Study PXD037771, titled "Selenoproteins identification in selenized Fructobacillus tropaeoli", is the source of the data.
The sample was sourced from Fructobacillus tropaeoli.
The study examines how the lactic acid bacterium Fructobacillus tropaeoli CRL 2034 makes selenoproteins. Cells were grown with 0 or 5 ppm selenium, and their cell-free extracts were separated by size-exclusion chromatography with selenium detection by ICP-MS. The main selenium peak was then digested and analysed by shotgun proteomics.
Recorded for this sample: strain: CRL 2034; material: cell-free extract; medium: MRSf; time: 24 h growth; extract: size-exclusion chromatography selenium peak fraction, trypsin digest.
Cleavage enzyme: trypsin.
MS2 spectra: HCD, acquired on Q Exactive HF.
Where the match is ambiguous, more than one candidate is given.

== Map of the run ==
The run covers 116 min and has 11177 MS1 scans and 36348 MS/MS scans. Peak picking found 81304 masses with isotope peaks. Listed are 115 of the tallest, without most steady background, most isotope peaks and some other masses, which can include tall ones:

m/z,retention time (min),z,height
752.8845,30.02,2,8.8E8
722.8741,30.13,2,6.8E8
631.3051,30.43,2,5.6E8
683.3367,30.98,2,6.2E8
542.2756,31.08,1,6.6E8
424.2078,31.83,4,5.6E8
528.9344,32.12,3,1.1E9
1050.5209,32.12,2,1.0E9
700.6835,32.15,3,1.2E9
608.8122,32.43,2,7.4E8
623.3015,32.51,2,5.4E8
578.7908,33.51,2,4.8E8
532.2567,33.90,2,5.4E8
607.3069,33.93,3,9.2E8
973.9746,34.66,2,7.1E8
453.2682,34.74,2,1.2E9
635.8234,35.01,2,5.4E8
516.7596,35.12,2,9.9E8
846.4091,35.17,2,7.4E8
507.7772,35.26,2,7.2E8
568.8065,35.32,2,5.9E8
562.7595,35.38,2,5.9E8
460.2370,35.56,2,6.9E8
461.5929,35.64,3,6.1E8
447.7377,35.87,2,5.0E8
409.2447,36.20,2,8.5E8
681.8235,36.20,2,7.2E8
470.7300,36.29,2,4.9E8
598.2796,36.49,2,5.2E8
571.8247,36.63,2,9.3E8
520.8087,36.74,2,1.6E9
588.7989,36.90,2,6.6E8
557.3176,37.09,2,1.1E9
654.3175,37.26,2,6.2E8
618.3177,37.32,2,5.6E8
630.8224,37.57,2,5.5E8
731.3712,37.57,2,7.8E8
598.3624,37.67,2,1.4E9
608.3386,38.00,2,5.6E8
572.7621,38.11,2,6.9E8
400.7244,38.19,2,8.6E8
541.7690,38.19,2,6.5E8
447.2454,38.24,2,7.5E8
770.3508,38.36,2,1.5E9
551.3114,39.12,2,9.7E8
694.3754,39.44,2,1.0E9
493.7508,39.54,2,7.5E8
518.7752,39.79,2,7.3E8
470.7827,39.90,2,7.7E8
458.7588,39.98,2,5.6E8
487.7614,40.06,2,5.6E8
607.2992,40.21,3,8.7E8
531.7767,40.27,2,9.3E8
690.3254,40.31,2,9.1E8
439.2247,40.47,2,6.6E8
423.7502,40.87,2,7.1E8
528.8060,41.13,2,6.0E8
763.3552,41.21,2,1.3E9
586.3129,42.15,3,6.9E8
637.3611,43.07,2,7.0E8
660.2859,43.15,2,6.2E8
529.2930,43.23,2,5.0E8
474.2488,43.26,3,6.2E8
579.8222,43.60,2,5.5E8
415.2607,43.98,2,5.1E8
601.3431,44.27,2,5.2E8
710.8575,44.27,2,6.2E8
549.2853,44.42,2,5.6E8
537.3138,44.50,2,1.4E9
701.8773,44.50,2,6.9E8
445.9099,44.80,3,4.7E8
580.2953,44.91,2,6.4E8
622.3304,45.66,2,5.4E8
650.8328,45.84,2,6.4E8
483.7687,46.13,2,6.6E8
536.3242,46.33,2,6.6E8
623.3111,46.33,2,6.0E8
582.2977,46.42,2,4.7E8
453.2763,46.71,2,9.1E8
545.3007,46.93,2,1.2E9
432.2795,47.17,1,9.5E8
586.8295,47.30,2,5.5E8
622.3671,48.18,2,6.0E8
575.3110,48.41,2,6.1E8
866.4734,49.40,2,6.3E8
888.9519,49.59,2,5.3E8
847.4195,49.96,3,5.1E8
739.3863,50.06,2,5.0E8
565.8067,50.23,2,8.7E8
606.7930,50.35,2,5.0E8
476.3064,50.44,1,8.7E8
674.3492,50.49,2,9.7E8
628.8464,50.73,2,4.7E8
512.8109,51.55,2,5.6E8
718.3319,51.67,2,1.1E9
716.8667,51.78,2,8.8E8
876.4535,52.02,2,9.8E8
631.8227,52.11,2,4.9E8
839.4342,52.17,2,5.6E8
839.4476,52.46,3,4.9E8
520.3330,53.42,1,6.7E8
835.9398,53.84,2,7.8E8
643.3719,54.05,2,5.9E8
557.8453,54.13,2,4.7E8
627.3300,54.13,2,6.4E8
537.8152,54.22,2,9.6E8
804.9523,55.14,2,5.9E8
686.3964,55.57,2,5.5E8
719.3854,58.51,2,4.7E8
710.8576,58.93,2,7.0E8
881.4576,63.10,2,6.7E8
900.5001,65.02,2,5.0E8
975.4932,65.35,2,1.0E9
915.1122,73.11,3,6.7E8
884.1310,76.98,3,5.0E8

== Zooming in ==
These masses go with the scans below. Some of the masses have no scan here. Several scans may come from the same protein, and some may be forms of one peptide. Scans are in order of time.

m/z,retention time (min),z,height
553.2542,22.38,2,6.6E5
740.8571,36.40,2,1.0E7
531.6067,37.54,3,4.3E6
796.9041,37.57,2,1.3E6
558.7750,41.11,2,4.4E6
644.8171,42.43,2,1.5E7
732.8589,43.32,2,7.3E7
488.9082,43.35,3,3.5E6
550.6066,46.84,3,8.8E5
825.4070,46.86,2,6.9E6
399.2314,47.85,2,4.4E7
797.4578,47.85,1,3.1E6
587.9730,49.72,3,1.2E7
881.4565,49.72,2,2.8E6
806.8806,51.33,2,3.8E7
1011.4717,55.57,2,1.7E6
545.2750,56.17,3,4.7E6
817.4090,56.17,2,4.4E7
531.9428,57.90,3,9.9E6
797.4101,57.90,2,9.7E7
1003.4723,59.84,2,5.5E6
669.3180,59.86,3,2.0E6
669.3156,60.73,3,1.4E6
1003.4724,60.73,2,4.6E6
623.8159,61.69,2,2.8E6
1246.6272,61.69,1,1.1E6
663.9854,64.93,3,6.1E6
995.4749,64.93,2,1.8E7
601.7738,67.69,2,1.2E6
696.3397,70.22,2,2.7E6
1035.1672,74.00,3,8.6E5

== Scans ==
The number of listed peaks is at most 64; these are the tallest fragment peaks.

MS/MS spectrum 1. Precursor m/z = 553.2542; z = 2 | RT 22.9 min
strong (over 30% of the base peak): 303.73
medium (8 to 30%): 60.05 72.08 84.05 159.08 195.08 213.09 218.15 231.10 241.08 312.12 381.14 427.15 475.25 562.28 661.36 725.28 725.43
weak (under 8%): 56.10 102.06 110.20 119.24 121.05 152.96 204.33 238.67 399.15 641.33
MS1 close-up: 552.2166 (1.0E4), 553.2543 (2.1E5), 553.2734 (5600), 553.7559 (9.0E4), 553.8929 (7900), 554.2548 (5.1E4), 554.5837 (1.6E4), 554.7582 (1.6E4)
Peak assignments:
* 60.05 = immonium S
* 72.08 = immonium V
* 84.05 = immonium E-H2O
* 102.06 = a1
* 218.15 = y2
* 231.10 = a2
* 241.08 = b2-H2O
* 312.12 = b3-H2O
* 427.15 = b4-H2O
* 475.25 = y5
* 562.28 = y6
* 661.36 = y7
First choice: EEADVSAADAK (prob. 90%)
From: Acetate kinase (ackA, A0A3F3GYV1)

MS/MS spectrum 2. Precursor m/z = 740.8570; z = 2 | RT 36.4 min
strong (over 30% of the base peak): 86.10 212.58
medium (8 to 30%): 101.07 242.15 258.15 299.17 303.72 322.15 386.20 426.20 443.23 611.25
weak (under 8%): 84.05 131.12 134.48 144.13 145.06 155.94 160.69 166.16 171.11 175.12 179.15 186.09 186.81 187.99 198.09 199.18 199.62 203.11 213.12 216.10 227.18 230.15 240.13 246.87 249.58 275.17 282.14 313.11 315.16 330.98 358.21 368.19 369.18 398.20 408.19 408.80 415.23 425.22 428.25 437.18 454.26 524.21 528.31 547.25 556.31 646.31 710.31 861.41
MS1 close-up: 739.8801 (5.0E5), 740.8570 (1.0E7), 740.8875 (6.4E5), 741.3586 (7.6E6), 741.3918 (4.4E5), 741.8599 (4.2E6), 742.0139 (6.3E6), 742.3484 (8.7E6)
Peak assignments:
* 84.05 = immonium Q-NH3
* 86.10 = immonium L/I
* 101.07 = immonium Q
* 145.06 = b2
* 171.11 = internal-GL
* 175.12 = y1
* 186.09 = internal-QG
* 198.09 = internal-SQ-H2O
* 216.10 = internal-SQ
* 230.15 = a3
* 240.13 = b3-H2O
* 242.15 = internal-LQ
* 258.15 = b3
* 299.17 = internal-GLQ
* 315.16 = internal-SQV
* 322.15 = y2
* 358.21 = a4
* 368.19 = b4-H2O
* 369.18 = b4-NH3
* 386.20 = b4
* 415.23 = a5
* 425.22 = b5-H2O
* 426.20 = b5-NH3
* 428.25 = internal-ISQV
* 437.18 = y3
* 443.23 = b5
* 524.21 = y4
* 528.31 = a6
* 547.25 = y5-CH4SO
* 556.31 = b6
* 611.25 = y5
* 646.31 = y6-CH4SO
* 710.31 = y6
* 861.41 = y8-CH4SO
First choice: SGLQGISQVSSDM(ox)R (prob. 99%)
From: Acetate kinase (ackA, A0A3F3GYV1)

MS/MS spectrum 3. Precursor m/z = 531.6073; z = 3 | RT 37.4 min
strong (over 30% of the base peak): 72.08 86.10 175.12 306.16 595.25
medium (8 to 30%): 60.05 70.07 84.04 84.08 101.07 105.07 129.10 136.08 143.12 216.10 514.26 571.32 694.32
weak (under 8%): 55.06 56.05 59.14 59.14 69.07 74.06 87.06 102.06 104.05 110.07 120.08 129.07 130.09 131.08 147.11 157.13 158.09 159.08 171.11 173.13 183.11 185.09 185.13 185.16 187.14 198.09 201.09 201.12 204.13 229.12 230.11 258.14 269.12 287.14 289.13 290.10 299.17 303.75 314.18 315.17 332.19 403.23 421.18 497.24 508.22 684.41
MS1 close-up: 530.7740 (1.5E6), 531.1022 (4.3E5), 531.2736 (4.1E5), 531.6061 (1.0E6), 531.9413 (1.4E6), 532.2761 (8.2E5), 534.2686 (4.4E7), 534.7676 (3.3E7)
Peak assignments:
* 60.05 = immonium S
* 72.08 = immonium V
* 84.04 = immonium Q-NH3
* 84.08 = immonium K-NH3
* 86.10 = immonium L/I
* 101.07 = immonium Q
* 104.05 = immonium M
* 143.12 = internal-GL-CO
* 158.09 = y1-NH3
* 171.11 = internal-GL
* 173.13 = internal-IS-CO
* 175.12 = y1
* 183.11 = internal-IS-H2O
* 198.09 = internal-SQ-H2O
* 201.12 = internal-IS
* 216.10 = internal-SQ
* 258.14 = internal-SGL
* 289.13 = y2-NH3
* 290.10 = internal-SSD
* 299.17 = internal-GLQ
* 306.16 = y2
* 315.17 = internal-SQV
* 421.18 = y3
* 508.22 = y4
* 571.32 = b6
* 595.25 = y5
* 684.41 = b7
* 694.32 = y6
First choice: KSGLQGISQVSSDMR (prob. 99%)
From: Acetate kinase (ackA, A0A3F3GYV1)

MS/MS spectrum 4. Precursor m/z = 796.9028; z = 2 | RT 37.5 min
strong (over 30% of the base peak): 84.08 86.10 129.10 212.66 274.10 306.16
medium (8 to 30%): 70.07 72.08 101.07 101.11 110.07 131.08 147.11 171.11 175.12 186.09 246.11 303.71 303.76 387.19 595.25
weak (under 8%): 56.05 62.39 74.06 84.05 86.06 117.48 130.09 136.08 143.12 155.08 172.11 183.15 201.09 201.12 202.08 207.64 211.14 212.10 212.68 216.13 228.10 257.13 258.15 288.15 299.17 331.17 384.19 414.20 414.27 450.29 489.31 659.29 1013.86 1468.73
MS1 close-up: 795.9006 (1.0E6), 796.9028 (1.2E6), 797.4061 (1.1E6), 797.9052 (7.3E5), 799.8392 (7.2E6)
The same neutral mass as scan 3, at another charge and at about the same time. Shared peaks include scan 3's y1, y2 and y5.
Peak assignments:
* 72.08 = immonium V
* 84.05 = immonium Q-NH3
* 84.08 = immonium K-NH3
* 86.10 = immonium L/I
* 101.07 = immonium Q
* 101.11 = a1
* 175.12 = y1
* 216.13 = b2
* 258.15 = internal-SGL
* 288.15 = y2-H2O
* 299.17 = internal-GLQ
* 306.16 = y2
* 595.25 = y5
First choice: KSGLQGISQVSSDMR (prob. 90%)
From: Acetate kinase (ackA, A0A3F3GYV1)

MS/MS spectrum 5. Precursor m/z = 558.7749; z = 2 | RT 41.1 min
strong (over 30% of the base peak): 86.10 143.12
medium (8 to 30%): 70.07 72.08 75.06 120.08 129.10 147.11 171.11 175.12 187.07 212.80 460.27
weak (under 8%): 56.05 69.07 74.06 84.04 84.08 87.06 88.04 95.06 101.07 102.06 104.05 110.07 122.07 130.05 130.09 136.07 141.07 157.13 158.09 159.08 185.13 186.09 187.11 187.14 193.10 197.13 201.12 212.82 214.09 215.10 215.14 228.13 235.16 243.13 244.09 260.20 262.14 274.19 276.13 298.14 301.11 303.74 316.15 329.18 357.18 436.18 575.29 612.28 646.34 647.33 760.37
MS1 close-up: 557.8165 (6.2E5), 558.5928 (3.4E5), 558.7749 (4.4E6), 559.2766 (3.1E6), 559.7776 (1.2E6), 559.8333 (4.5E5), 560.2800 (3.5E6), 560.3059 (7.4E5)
Peak assignments:
* 72.08 = immonium V
* 84.04 = immonium E-H2O
* 86.10 = immonium L/I
* 87.06 = immonium N
* 88.04 = immonium D
* 102.06 = immonium E
* 143.12 = a2
* 158.09 = y1-NH3
* 159.08 = internal-GE-CO
* 171.11 = b2
* 175.12 = y1
* 186.09 = internal-NA
* 187.07 = internal-GE
* 228.13 = b3
* 244.09 = internal-EN
* 274.19 = y2
* 301.11 = internal-GEN
* 329.18 = a4
* 357.18 = b4
* 460.27 = y3
* 575.29 = y4
* 646.34 = y5
* 760.37 = y6
First choice: GIGENADWVR (prob. 99%)
From: Acetate kinase (ackA, A0A3F3GYV1)

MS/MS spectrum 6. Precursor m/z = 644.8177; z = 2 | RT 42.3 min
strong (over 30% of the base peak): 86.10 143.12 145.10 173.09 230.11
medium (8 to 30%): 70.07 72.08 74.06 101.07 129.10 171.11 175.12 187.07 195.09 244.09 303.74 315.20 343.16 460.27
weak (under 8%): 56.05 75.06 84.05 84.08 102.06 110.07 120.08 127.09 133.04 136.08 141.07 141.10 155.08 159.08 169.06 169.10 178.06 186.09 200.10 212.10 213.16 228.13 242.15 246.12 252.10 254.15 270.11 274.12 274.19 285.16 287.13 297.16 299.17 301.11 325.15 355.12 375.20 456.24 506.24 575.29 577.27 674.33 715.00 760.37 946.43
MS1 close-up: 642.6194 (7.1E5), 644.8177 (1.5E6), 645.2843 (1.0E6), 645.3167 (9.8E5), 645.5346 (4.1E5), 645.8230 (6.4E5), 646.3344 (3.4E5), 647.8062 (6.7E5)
Compared with scan 5, this peptide measures about 172.09 Da heavier. The peaks in common include that scan's y1, y2, y3, y4 and y6.
Peak assignments:
* 72.08 = immonium V
* 74.06 = a1
* 84.05 = immonium E-H2O
* 86.10 = immonium L/I
* 102.06 = immonium E
* 143.12 = internal-GI-CO
* 145.10 = a2
* 155.08 = b2-H2O
* 159.08 = internal-GE-CO
* 169.06 = internal-GE-H2O
* 171.11 = internal-GI
* 173.09 = b2
* 175.12 = y1
* 186.09 = internal-NA
* 187.07 = internal-GE
* 212.10 = b3-H2O
* 228.13 = internal-GIG
* 230.11 = b3
* 242.15 = internal-AGI
* 244.09 = internal-EN
* 274.19 = y2
* 299.17 = internal-AGIG
* 301.11 = internal-GEN
* 460.27 = y3
* 575.29 = y4
* 760.37 = y6
* 946.43 = y8
First choice: TAGIGENADWVR (prob. 99%)
From: Acetate kinase (ackA, A0A3F3GYV1)

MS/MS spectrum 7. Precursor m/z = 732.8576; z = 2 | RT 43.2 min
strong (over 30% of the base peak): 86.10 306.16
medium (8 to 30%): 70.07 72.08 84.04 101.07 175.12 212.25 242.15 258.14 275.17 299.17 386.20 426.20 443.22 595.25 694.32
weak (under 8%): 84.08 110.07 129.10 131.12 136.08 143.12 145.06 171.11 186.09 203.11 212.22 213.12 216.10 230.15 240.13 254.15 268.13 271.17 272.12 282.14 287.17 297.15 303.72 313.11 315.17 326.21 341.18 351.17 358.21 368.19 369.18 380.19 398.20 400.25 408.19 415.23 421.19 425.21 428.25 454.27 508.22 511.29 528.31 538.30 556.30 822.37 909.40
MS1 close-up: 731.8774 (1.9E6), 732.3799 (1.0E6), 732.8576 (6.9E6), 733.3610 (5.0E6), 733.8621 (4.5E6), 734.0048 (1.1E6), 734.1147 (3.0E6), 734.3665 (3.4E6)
Relative to scan 2, the neutral mass is about 16.00 Da lighter. Recurring here: that scan's b2, b3, b4, b5, b6 and y1. Moved by the same mass: that scan's y2 to 306.16, y3 to 421.19, y4 to 508.22, y5 to 595.25, y6 to 694.32.
Peak assignments:
* 72.08 = immonium V
* 84.04 = immonium Q-NH3
* 86.10 = immonium L/I
* 101.07 = immonium Q
* 143.12 = internal-GL-CO
* 145.06 = b2
* 171.11 = internal-GL
* 175.12 = y1
* 186.09 = internal-QG
* 216.10 = internal-SQ
* 230.15 = a3
* 240.13 = b3-H2O
* 242.15 = internal-LQ
* 258.14 = b3
* 297.15 = internal-SQV-H2O
* 299.17 = internal-GLQ
* 306.16 = y2
* 315.17 = internal-SQV
* 358.21 = a4
* 368.19 = b4-H2O
* 369.18 = b4-NH3
* 386.20 = b4
* 421.19 = y3
* 425.21 = b5-H2O
* 426.20 = b5-NH3
* 428.25 = internal-ISQV
* 443.22 = b5
* 508.22 = y4
* 528.31 = a6
* 538.30 = b6-H2O
* 556.30 = b6
* 595.25 = y5
* 694.32 = y6
* 822.37 = y7
* 909.40 = y8
First choice: SGLQGISQVSSDMR (prob. 99%)
From: Acetate kinase (ackA, A0A3F3GYV1)

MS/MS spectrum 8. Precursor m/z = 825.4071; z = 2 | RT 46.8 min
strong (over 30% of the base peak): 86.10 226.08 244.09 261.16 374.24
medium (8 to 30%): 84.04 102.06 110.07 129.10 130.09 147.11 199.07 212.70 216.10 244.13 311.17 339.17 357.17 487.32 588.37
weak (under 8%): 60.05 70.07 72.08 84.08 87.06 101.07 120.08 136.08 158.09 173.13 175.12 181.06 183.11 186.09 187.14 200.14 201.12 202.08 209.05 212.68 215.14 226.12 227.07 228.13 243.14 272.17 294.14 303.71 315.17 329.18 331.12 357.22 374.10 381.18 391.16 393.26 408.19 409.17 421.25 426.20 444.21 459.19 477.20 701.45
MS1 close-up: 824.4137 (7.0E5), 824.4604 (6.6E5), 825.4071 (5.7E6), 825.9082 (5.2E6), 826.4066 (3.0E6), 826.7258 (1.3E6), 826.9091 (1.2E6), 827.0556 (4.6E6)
Peak assignments:
* 60.05 = immonium S
* 84.04 = immonium E-H2O
* 84.08 = immonium K-NH3
* 86.10 = immonium L/I
* 87.06 = immonium N
* 102.06 = a1
* 129.10 = y1-H2O
* 130.09 = y1-NH3
* 147.11 = y1
* 173.13 = internal-LS-CO
* 183.11 = internal-LS-H2O
* 187.14 = internal-LT-CO
* 200.14 = internal-NL-CO
* 201.12 = internal-LS
* 202.08 = internal-SN
* 215.14 = internal-LT
* 216.10 = a2
* 226.08 = b2-H2O
* 227.07 = b2-NH3
* 228.13 = internal-NL
* 243.14 = y2-H2O
* 244.09 = b2
* 244.13 = y2-NH3
* 261.16 = y2
* 315.17 = internal-NLS
* 329.18 = a3
* 331.12 = internal-SNE
* 339.17 = b3-H2O
* 357.17 = b3
* 357.22 = y3-NH3
* 374.24 = y3
* 426.20 = b4-H2O
* 444.21 = b4
* 477.20 = internal-DM(ox)LT
* 487.32 = y4
* 588.37 = y5
* 701.45 = y6
First choice: ENLSNEDM(ox)LTILNK (prob. 99%)
From: Acetate kinase (ackA, A0A3F3GYV1)

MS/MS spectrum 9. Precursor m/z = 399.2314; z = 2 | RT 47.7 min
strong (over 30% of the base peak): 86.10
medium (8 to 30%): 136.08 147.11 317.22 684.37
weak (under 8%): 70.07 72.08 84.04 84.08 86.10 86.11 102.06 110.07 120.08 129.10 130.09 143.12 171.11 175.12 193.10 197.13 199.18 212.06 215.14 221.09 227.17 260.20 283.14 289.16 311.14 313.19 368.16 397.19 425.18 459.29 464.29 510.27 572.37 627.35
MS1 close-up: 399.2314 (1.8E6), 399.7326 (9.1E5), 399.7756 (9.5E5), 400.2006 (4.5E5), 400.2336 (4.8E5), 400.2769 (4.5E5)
Peak assignments:
* 84.08 = immonium K-NH3
* 86.10 = immonium L/I
* 120.08 = immonium F
* 129.10 = y1-H2O
* 130.09 = y1-NH3
* 136.08 = immonium Y
* 143.12 = a2
* 147.11 = y1
* 171.11 = b2
* 193.10 = internal-GY-CO
* 221.09 = internal-GY
* 260.20 = y2
* 283.14 = internal-YF-CO
* 311.14 = internal-YF
* 317.22 = y3
* 368.16 = internal-GYF
* 425.18 = internal-GYFG
* 464.29 = y4
* 627.35 = y5
* 684.37 = y6
First choice: LGYFGIK (prob. 99%)
From: Acetate kinase (ackA, A0A3F3GYV1)

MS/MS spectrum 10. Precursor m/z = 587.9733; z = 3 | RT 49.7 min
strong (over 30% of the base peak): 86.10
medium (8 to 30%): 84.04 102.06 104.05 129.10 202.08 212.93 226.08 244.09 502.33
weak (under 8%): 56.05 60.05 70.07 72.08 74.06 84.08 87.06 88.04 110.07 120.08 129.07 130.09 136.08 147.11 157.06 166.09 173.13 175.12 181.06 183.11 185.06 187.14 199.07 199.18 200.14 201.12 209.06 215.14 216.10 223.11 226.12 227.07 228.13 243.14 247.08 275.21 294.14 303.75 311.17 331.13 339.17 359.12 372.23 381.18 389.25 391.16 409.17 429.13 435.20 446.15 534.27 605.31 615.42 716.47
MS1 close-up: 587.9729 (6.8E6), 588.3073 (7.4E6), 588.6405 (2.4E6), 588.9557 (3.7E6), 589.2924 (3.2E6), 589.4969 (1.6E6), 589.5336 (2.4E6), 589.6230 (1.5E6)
Peak assignments:
* 60.05 = immonium S
* 74.06 = y1 2+
* 84.04 = immonium E-H2O
* 84.08 = immonium K-NH3
* 86.10 = immonium L/I
* 87.06 = immonium N
* 88.04 = immonium D
* 102.06 = a1
* 104.05 = immonium M
* 129.10 = y1-H2O
* 130.09 = y1-NH3
* 147.11 = y1
* 173.13 = internal-LS-CO
* 183.11 = internal-LS-H2O
* 187.14 = internal-LT-CO
* 200.14 = internal-NL-CO
* 201.12 = internal-LS
* 202.08 = internal-SN
* 215.14 = internal-LT
* 216.10 = a2
* 226.08 = b2-H2O
* 227.07 = b2-NH3
* 228.13 = internal-NL
* 243.14 = internal-NK
* 244.09 = b2
* 247.08 = internal-DM
* 275.21 = y2
* 331.13 = internal-SNE
* 339.17 = b3-H2O
* 359.12 = internal-NED
* 372.23 = y3-NH3
* 389.25 = y3
* 446.15 = internal-SNED
* 502.33 = y4
* 615.42 = y5
* 716.47 = y6
First choice: ENLSNEDMLTILNKK (prob. 99%)
From: Acetate kinase (ackA, A0A3F3GYV1)

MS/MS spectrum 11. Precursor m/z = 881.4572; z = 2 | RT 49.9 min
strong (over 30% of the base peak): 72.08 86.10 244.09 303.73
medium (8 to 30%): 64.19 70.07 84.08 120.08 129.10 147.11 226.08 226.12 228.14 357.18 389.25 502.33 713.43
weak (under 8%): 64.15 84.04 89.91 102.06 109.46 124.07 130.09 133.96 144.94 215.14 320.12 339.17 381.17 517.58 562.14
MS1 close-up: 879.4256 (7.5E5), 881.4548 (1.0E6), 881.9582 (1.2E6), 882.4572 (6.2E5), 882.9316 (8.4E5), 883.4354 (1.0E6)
Same neutral mass as scan 10, at another charge and at about the same time. Recurring here: scan 10's b2, y1, y3 and y4.
Peak assignments:
* 84.04 = immonium E-H2O
* 84.08 = immonium K-NH3
* 86.10 = immonium L/I
* 102.06 = a1
* 129.10 = y1-H2O
* 130.09 = y1-NH3
* 147.11 = y1
* 215.14 = internal-LT
* 226.08 = b2-H2O
* 228.14 = internal-NL
* 244.09 = b2
* 339.17 = b3-H2O
* 357.18 = b3
* 389.25 = y3
* 502.33 = y4
First choice: ENLSNEDMLTILNKK (prob. 90%)
From: Acetate kinase (ackA, A0A3F3GYV1)

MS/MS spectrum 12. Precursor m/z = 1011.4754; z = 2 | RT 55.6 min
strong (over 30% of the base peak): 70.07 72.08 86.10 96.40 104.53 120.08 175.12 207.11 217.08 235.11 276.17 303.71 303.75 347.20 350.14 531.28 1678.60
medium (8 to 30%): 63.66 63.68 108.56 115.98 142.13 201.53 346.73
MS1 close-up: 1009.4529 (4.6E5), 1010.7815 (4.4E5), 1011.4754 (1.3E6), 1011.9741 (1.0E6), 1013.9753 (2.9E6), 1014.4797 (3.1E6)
Peak assignments:
* 70.07 = immonium P
* 72.08 = immonium V
* 86.10 = immonium L/I
* 120.08 = immonium F
* 175.12 = y1
* 207.11 = a2
* 217.08 = internal-DT
* 235.11 = b2
* 276.17 = y2
* 347.20 = y3
* 350.14 = b3
First choice: SFDTSM(ox)GFTPLAGVTM(ox)ATR (prob. 90%)
From: Acetate kinase (ackA, A0A3F3GYV1)

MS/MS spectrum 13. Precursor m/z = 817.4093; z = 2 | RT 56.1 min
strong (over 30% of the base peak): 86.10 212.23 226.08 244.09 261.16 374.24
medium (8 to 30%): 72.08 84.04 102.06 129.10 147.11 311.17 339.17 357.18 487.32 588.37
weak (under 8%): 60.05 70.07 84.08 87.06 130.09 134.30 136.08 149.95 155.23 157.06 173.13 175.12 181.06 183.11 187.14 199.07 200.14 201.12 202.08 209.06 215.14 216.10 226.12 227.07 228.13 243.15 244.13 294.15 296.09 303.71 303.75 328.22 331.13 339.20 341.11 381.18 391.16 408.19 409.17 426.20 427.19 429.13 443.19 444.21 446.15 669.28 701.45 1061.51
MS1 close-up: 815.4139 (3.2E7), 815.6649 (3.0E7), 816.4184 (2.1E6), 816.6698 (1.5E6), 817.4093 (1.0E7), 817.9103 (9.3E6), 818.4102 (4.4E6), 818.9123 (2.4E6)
Relative to scan 8, the neutral mass is about 16.00 Da lighter. Shared peaks include scan 8's b3, b4, y1, y2, y3, y4, y5 and y6.
Peak assignments:
* 60.05 = immonium S
* 84.04 = immonium E-H2O
* 84.08 = immonium K-NH3
* 86.10 = immonium L/I
* 87.06 = immonium N
* 102.06 = a1
* 129.10 = y1-H2O
* 130.09 = y1-NH3
* 147.11 = y1
* 173.13 = internal-LS-CO
* 183.11 = internal-LS-H2O
* 187.14 = internal-LT-CO
* 200.14 = internal-NL-CO
* 201.12 = internal-LS
* 202.08 = internal-SN
* 215.14 = internal-LT
* 216.10 = a2
* 226.08 = b2-H2O
* 227.07 = b2-NH3
* 228.13 = internal-NL
* 243.15 = y2-H2O
* 244.09 = b2
* 244.13 = y2-NH3
* 261.16 = y2
* 331.13 = internal-SNE
* 339.17 = b3-H2O
* 357.18 = b3
* 374.24 = y3
* 426.20 = b4-H2O
* 427.19 = b4-NH3
* 444.21 = b4
* 446.15 = internal-SNED
* 487.32 = y4
* 588.37 = y5
* 669.28 = b6-H2O
* 701.45 = y6
First choice: ENLSNEDMLTILNK (prob. 99%)
From: Acetate kinase (ackA, A0A3F3GYV1)

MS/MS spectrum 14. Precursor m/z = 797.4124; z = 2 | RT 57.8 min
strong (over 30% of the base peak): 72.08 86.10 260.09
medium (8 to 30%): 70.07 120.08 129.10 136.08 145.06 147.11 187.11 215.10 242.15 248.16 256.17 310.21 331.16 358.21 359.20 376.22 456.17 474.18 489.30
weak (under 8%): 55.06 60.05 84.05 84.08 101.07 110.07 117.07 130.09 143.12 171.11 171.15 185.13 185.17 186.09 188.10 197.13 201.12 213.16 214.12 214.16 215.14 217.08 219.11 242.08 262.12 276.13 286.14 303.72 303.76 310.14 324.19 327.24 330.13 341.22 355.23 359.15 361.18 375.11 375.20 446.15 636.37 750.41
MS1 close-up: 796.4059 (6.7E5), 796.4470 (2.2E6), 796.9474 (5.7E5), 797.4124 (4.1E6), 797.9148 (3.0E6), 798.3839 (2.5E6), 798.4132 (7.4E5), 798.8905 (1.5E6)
Peak assignments:
* 60.05 = a1
* 72.08 = immonium V
* 84.05 = immonium Q-NH3
* 84.08 = immonium K-NH3
* 86.10 = immonium L/I
* 101.07 = immonium Q
* 117.07 = a2
* 120.08 = immonium F
* 129.10 = y1-H2O
* 130.09 = y1-NH3
* 145.06 = b2
* 147.11 = y1
* 185.17 = internal-LV-CO
* 187.11 = internal-DV-CO
* 201.12 = internal-SL
* 213.16 = internal-LV
* 214.12 = internal-VN
* 214.16 = internal-IQ-CO
* 215.10 = internal-DV
* 242.08 = b3-H2O
* 242.15 = internal-IQ
* 248.16 = y2
* 260.09 = b3
* 262.12 = internal-NF
* 286.14 = internal-VDA
* 330.13 = internal-DVD
* 331.16 = a4
* 358.21 = y3-H2O
* 359.15 = b4
* 359.20 = y3-NH3
* 361.18 = internal-VNF
* 375.20 = internal-NFI
* 376.22 = y3
* 456.17 = b5-H2O
* 474.18 = b5
* 489.30 = y4
* 636.37 = y5
* 750.41 = y6
First choice: SGDVDASLVNFIQTK (prob. 99%)
From: Acetate kinase (ackA, A0A3F3GYV1)

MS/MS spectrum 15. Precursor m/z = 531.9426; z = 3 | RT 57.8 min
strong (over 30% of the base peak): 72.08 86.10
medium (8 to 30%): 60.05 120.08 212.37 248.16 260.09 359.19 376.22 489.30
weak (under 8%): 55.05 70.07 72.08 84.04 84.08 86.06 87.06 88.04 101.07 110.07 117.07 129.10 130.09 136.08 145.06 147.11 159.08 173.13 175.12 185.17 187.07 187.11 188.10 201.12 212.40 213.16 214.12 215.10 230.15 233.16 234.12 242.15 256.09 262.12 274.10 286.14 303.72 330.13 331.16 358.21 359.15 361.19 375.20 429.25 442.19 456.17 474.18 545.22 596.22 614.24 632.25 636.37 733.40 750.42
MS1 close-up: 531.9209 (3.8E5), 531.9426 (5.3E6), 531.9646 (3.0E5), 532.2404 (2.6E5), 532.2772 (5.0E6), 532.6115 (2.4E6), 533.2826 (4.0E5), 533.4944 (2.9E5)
Same neutral mass as scan 14, at another charge and at about the same time. Recurring here: scan 14's b3, b5, y1, y2, y3, y4, y5 and y6.
Peak assignments:
* 60.05 = a1
* 72.08 = immonium V
* 84.04 = immonium Q-NH3
* 84.08 = immonium K-NH3
* 86.10 = immonium L/I
* 87.06 = immonium N
* 88.04 = immonium D
* 101.07 = immonium Q
* 117.07 = a2
* 120.08 = immonium F
* 129.10 = y1-H2O
* 130.09 = y1-NH3
* 145.06 = b2
* 147.11 = y1
* 159.08 = internal-AS
* 173.13 = internal-SL-CO
* 185.17 = internal-LV-CO
* 187.07 = internal-DA
* 187.11 = internal-DV-CO
* 201.12 = internal-SL
* 213.16 = internal-LV
* 214.12 = internal-VN
* 215.10 = internal-DV
* 230.15 = y2-H2O
* 234.12 = internal-NF-CO
* 242.15 = internal-IQ
* 248.16 = y2
* 256.09 = internal-DAS-H2O
* 260.09 = b3
* 262.12 = internal-NF
* 274.10 = internal-DAS
* 286.14 = internal-VDA
* 330.13 = internal-DVD
* 358.21 = y3-H2O
* 359.19 = y3-NH3
* 361.19 = internal-VNF
* 375.20 = internal-NFI
* 376.22 = y3
* 456.17 = b5-H2O
* 474.18 = b5
* 489.30 = y4
* 545.22 = b6
* 614.24 = b7-H2O
* 632.25 = b7
* 636.37 = y5
* 750.42 = y6
First choice: SGDVDASLVNFIQTK (prob. 99%)
From: Acetate kinase (ackA, A0A3F3GYV1)

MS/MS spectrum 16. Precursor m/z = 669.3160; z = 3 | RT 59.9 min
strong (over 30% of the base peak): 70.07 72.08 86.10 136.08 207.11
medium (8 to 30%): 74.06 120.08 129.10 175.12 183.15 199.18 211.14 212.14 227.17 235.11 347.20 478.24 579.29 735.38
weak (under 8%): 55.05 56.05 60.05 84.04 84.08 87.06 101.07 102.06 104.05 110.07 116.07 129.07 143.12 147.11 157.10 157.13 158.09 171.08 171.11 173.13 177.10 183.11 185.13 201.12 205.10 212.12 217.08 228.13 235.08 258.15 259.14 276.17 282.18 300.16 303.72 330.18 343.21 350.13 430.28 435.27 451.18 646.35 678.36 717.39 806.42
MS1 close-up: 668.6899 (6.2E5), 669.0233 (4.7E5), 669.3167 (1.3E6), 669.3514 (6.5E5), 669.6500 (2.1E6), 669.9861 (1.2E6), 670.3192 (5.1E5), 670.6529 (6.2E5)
Against scan 12, the neutral mass is about 16.01 Da lighter. Shared peaks include that scan's b2, b3, y1, y2 and y3.
Peak assignments:
* 60.05 = a1
* 70.07 = immonium P
* 72.08 = immonium V
* 74.06 = immonium T
* 86.10 = immonium L/I
* 101.07 = internal-AG-CO
* 104.05 = immonium M
* 120.08 = immonium F
* 129.07 = internal-AG
* 129.10 = internal-GV-CO
* 157.10 = internal-GV
* 157.13 = internal-LA-CO
* 158.09 = y1-NH3
* 173.13 = internal-VT-CO
* 175.12 = y1
* 177.10 = internal-GF-CO
* 183.11 = internal-VT-H2O
* 183.15 = internal-PL-CO
* 185.13 = internal-LA
* 201.12 = internal-VT
* 205.10 = internal-GF
* 207.11 = a2
* 211.14 = internal-PL
* 217.08 = internal-DT
* 228.13 = internal-AGV
* 235.11 = b2
* 258.15 = internal-GVT
* 259.14 = y2-NH3
* 276.17 = y2
* 282.18 = internal-PLA
* 330.18 = y3-NH3
* 347.20 = y3
* 350.13 = b3
* 451.18 = b4
* 478.24 = y4
* 579.29 = y5
* 678.36 = y6
* 735.38 = y7
* 806.42 = y8
First choice: SFDTSM(ox)GFTPLAGVTMATR (prob. 99%)
From: Acetate kinase (ackA, A0A3F3GYV1)

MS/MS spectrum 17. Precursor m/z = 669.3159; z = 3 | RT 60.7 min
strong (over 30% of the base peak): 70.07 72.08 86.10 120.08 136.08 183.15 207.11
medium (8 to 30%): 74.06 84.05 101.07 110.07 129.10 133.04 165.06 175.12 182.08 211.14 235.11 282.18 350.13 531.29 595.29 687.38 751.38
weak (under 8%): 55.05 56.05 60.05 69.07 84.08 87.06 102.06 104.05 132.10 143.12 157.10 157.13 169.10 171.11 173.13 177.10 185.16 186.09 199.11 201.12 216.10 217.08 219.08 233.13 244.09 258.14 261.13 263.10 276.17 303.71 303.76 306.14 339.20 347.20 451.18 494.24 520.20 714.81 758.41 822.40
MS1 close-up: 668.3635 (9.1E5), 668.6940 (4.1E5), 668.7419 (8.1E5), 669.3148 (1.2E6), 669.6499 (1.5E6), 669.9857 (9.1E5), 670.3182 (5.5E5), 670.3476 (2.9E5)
Same precursor as scan 16. A modification may sit on another residue here, which would move the fragments between the two sites. The peaks in common include that scan's b2, b3, b4, y1, y2 and y3.
Peak assignments:
* 60.05 = a1
* 70.07 = immonium P
* 72.08 = immonium V
* 74.06 = immonium T
* 86.10 = immonium L/I
* 104.05 = immonium M
* 120.08 = immonium F
* 129.10 = internal-GV-CO
* 157.10 = internal-GV
* 171.11 = internal-TP-CO
* 173.13 = internal-VT-CO
* 175.12 = y1
* 183.15 = internal-PL-CO
* 199.11 = internal-TP
* 201.12 = internal-VT
* 207.11 = a2
* 211.14 = internal-PL
* 217.08 = internal-DT
* 219.08 = internal-SM
* 235.11 = b2
* 258.14 = internal-GVT
* 263.10 = internal-FD
* 276.17 = y2
* 282.18 = internal-PLA
* 306.14 = internal-GFT
* 339.20 = internal-PLAG
* 347.20 = y3
* 350.13 = b3
* 451.18 = b4
* 494.24 = y4
* 520.20 = b5-H2O
* 531.29 = y5-CH4SO
* 595.29 = y5
* 687.38 = y7-CH4SO
* 751.38 = y7
* 822.40 = y8
First choice: SFDTSMGFTPLAGVTM(ox)ATR (prob. 99%)
From: Acetate kinase (ackA, A0A3F3GYV1)

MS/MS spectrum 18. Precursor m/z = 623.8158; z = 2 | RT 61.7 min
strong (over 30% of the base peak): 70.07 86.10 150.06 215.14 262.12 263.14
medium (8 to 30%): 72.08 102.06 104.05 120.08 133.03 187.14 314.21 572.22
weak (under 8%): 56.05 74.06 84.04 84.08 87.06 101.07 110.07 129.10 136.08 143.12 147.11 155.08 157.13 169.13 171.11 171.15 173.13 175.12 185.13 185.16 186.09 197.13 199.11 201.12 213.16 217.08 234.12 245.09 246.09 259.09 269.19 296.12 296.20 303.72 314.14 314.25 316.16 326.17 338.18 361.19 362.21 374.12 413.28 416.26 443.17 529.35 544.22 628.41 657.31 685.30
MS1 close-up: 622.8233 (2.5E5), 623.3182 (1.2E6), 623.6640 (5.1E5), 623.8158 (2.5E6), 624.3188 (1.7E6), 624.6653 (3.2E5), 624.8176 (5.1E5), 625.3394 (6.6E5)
Peak assignments:
* 70.07 = immonium P
* 72.08 = immonium V
* 74.06 = a1
* 84.04 = immonium E-H2O
* 86.10 = immonium L/I
* 102.06 = immonium E
* 104.05 = immonium M
* 150.06 = y1
* 171.11 = internal-PT-CO
* 185.16 = internal-LV-CO
* 187.14 = a2
* 197.13 = b2-H2O
* 199.11 = internal-PT
* 213.16 = internal-LV
* 215.14 = b2
* 217.08 = internal-TD
* 259.09 = internal-EE
* 263.14 = y2
* 296.12 = internal-PTD-H2O
* 296.20 = b3-H2O
* 314.14 = internal-PTD
* 314.21 = b3
* 374.12 = internal-DEE
* 413.28 = b4
* 443.17 = internal-PTDE
* 572.22 = internal-PTDEE
* 685.30 = internal-PTDEEL
First choice: TLVVPTDEELM (prob. 98%)
From: Acetate kinase (ackA, A0A3F3GYV1)

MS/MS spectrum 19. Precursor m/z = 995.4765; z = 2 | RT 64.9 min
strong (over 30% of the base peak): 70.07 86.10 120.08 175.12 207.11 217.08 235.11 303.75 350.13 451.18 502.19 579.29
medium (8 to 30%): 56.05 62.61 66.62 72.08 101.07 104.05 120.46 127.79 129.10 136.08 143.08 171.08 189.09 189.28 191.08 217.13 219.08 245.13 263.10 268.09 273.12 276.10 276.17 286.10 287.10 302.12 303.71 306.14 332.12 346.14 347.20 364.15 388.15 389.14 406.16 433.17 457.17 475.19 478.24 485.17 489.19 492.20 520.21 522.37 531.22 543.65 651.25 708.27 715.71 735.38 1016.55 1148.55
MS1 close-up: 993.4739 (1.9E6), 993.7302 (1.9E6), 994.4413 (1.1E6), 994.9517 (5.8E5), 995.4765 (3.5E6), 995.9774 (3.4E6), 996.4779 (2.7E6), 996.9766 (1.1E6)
Compared with scan 17, the neutral mass is about 15.99 Da lighter. Shared peaks include that scan's b2, b3, b4, y1, y2 and y3. Shifted by that mass: scan 17's y4 to 478.24, y5 to 579.29, y7 to 735.38.
Peak assignments:
* 70.07 = immonium P
* 72.08 = immonium V
* 86.10 = immonium L/I
* 104.05 = immonium M
* 120.08 = immonium F
* 171.08 = internal-TS-H2O
* 175.12 = y1
* 189.09 = internal-TS
* 191.08 = internal-SM-CO
* 207.11 = a2
* 217.08 = internal-DT
* 219.08 = internal-SM
* 235.11 = b2
* 263.10 = internal-FD
* 276.10 = internal-SMG
* 276.17 = y2
* 306.14 = internal-GFT
* 332.12 = b3-H2O
* 346.14 = internal-FDT-H2O
* 347.20 = y3
* 350.13 = b3
* 364.15 = internal-FDT
* 433.17 = b4-H2O
* 451.18 = b4
* 478.24 = y4
* 520.21 = b5-H2O
* 579.29 = y5
* 651.25 = b6-H2O
* 708.27 = b7-H2O
* 735.38 = y7
* 1016.55 = y10
First choice: SFDTSMGFTPLAGVTMATR (prob. 99%)
From: Acetate kinase (ackA, A0A3F3GYV1)

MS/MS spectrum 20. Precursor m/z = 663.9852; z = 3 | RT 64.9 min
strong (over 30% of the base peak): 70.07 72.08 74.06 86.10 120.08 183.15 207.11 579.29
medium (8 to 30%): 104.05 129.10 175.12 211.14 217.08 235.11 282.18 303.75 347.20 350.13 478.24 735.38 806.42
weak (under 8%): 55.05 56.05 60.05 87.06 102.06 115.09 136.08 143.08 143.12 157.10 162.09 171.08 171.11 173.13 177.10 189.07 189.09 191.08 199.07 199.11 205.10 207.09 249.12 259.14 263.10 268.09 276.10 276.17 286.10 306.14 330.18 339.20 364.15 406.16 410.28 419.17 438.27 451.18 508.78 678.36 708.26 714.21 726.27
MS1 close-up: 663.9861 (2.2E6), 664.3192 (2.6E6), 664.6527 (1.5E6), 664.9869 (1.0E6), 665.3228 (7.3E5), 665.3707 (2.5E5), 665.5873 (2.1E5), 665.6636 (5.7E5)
The same neutral mass as scan 19, in a different charge state and at about the same time. Shared peaks include that scan's b3, b4, y1, y2, y3, y4, y5 and y7.
Peak assignments:
* 60.05 = a1
* 70.07 = immonium P
* 72.08 = immonium V
* 74.06 = immonium T
* 86.10 = immonium L/I
* 104.05 = immonium M
* 120.08 = immonium F
* 129.10 = internal-GV-CO
* 157.10 = internal-GV
* 171.08 = internal-TS-H2O
* 171.11 = internal-TP-CO
* 175.12 = y1
* 177.10 = internal-GF-CO
* 183.15 = internal-PL-CO
* 189.07 = internal-MG
* 189.09 = internal-TS
* 199.07 = internal-DT-H2O
* 199.11 = internal-TP
* 205.10 = internal-GF
* 207.11 = a2
* 211.14 = internal-PL
* 217.08 = internal-DT
* 235.11 = b2
* 249.12 = internal-FT
* 259.14 = y2-NH3
* 263.10 = internal-FD
* 276.10 = internal-SMG
* 276.17 = y2
* 282.18 = internal-PLA
* 306.14 = internal-GFT
* 330.18 = y3-NH3
* 339.20 = internal-PLAG
* 347.20 = y3
* 350.13 = b3
* 364.15 = internal-FDT
* 438.27 = internal-PLAGV
* 451.18 = b4
* 478.24 = y4
* 508.78 = y10 2+
* 579.29 = y5
* 678.36 = y6
* 708.26 = b7-H2O
* 726.27 = b7
* 735.38 = y7
* 806.42 = y8
First choice: SFDTSMGFTPLAGVTMATR (prob. 99%)
From: Acetate kinase (ackA, A0A3F3GYV1)

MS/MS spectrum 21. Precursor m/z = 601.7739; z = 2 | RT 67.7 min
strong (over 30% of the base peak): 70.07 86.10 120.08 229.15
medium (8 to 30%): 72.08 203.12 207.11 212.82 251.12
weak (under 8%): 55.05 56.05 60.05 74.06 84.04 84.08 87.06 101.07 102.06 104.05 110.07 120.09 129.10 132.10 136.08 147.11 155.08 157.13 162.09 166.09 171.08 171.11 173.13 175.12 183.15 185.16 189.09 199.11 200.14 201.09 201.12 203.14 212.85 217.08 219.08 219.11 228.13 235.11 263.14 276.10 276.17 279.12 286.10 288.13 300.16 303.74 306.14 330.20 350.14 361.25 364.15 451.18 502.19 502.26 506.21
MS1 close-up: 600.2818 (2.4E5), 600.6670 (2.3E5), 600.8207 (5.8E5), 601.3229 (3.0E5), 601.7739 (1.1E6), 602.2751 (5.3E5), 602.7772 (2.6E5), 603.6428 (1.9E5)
Against scan 20, the neutral mass is about 787.40 Da lighter. Shared peaks include scan 20's b2, b3 and b4.
Peak assignments:
* 60.05 = a1
* 70.07 = immonium P
* 74.06 = immonium T
* 86.10 = immonium L/I
* 104.05 = immonium M
* 120.08 = immonium F
* 132.10 = y1
* 171.08 = internal-TS-H2O
* 171.11 = internal-TP-CO
* 189.09 = internal-TS
* 199.11 = internal-TP
* 207.11 = a2
* 217.08 = internal-DT
* 219.08 = internal-SM
* 229.15 = y2
* 235.11 = b2
* 276.10 = internal-SMG
* 288.13 = internal-GFT-H2O
* 306.14 = internal-GFT
* 330.20 = y3
* 350.14 = b3
* 364.15 = internal-FDT
* 451.18 = b4
First choice: SFDTSMGFTPL (prob. 95%)
From: Acetate kinase (ackA, A0A3F3GYV1)

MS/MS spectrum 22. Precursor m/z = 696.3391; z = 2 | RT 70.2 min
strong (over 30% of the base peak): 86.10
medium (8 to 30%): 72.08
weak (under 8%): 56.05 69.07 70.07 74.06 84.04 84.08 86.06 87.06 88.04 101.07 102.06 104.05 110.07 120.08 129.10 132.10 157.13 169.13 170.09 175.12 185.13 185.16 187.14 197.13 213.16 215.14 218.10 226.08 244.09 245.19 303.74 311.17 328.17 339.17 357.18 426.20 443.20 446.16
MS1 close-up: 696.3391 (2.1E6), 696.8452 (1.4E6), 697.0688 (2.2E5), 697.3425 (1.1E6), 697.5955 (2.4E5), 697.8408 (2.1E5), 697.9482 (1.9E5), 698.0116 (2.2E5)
Peak assignments:
* 74.06 = immonium T
* 84.04 = immonium E-H2O
* 86.10 = immonium L/I
* 87.06 = immonium N
* 88.04 = immonium D
* 102.06 = a1
* 104.05 = immonium M
* 132.10 = y1
* 187.14 = internal-LT-CO
* 197.13 = internal-LT-H2O
* 215.14 = internal-LT
* 226.08 = b2-H2O
* 244.09 = b2
* 245.19 = y2
* 339.17 = b3-H2O
* 357.18 = b3
* 426.20 = b4-H2O
First choice: ENLSNEDMLTIL (prob. 40%) / something unlisted (prob. 60%)
From: Acetate kinase (ackA, A0A3F3GYV1), if the peptide is right

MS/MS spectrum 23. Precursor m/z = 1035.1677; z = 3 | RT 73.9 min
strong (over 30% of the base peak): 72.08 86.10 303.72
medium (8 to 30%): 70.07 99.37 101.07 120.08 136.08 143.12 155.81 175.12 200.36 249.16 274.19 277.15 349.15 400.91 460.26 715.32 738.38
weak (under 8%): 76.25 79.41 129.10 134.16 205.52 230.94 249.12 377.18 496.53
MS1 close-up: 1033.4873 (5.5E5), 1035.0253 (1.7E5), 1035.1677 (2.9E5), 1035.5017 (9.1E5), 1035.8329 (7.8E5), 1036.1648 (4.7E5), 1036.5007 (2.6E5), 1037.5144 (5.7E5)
Peak assignments:
* 72.08 = immonium V
* 86.10 = immonium L/I
* 101.07 = immonium Q
* 120.08 = immonium F
* 136.08 = immonium Y
* 175.12 = y1
* 249.12 = internal-FT
* 249.16 = a2
* 274.19 = y2
* 277.15 = b2
* 349.15 = internal-GQY
* 377.18 = internal-FTAG
* 460.26 = y3
* 738.38 = b6
First choice: YIGQYIAEM(ox)GGADALVFTAGIGENADWVR (prob. 45%) / something unlisted (prob. 55%)
From: Acetate kinase (ackA, A0A3F3GYV1), if the peptide is right

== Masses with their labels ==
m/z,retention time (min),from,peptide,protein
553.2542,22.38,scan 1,EEADVSAADAK,ackA
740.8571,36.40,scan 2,SGLQGISQVSSDM(ox)R,ackA
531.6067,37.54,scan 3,KSGLQGISQVSSDMR,ackA
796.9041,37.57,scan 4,KSGLQGISQVSSDMR,ackA
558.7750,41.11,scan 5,GIGENADWVR,ackA
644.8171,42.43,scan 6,TAGIGENADWVR,ackA
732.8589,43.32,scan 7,SGLQGISQVSSDMR,ackA
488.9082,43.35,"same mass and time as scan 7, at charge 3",SGLQGISQVSSDMR,ackA
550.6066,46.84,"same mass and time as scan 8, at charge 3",ENLSNEDM(ox)LTILNK,ackA
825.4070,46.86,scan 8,ENLSNEDM(ox)LTILNK,ackA
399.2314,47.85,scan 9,LGYFGIK,ackA
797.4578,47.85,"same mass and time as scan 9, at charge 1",LGYFGIK,ackA
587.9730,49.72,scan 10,ENLSNEDMLTILNKK,ackA
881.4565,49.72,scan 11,ENLSNEDMLTILNKK,ackA
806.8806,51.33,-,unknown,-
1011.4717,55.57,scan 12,SFDTSM(ox)GFTPLAGVTM(ox)ATR,ackA
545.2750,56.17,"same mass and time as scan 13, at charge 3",ENLSNEDMLTILNK,ackA
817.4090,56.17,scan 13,ENLSNEDMLTILNK,ackA
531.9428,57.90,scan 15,SGDVDASLVNFIQTK,ackA
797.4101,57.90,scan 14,SGDVDASLVNFIQTK,ackA
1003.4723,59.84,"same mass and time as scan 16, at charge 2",SFDTSM(ox)GFTPLAGVTMATR,ackA
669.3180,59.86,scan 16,SFDTSM(ox)GFTPLAGVTMATR,ackA
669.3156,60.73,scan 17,SFDTSMGFTPLAGVTM(ox)ATR,ackA
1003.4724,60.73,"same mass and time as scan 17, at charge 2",SFDTSMGFTPLAGVTM(ox)ATR,ackA
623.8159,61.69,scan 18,TLVVPTDEELM,ackA
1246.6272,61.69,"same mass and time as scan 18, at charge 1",TLVVPTDEELM,ackA
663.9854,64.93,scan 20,SFDTSMGFTPLAGVTMATR,ackA
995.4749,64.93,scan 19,SFDTSMGFTPLAGVTMATR,ackA
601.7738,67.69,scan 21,SFDTSMGFTPL,ackA
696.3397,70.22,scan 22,ENLSNEDMLTIL (only a guess),"ackA, if the peptide is right"
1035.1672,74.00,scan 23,YIGQYIAEM(ox)GGADALVFTAGIGENADWVR (only a guess),"ackA, if the peptide is right"

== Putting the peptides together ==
- Scans 1, 2, 3, 4, 5, 6, 7, 8, 9, 10, 11, 12, 13, 14, 15, 16, 17, 18, 19, 20 and 21: 12 peptides of Acetate kinase (ackA, A0A3F3GYV1). These scans cover residues 237-299, 342-353, 360-366, 377-387 and 390-400 of its 410 residues. Scans 22 and 23 may belong here too.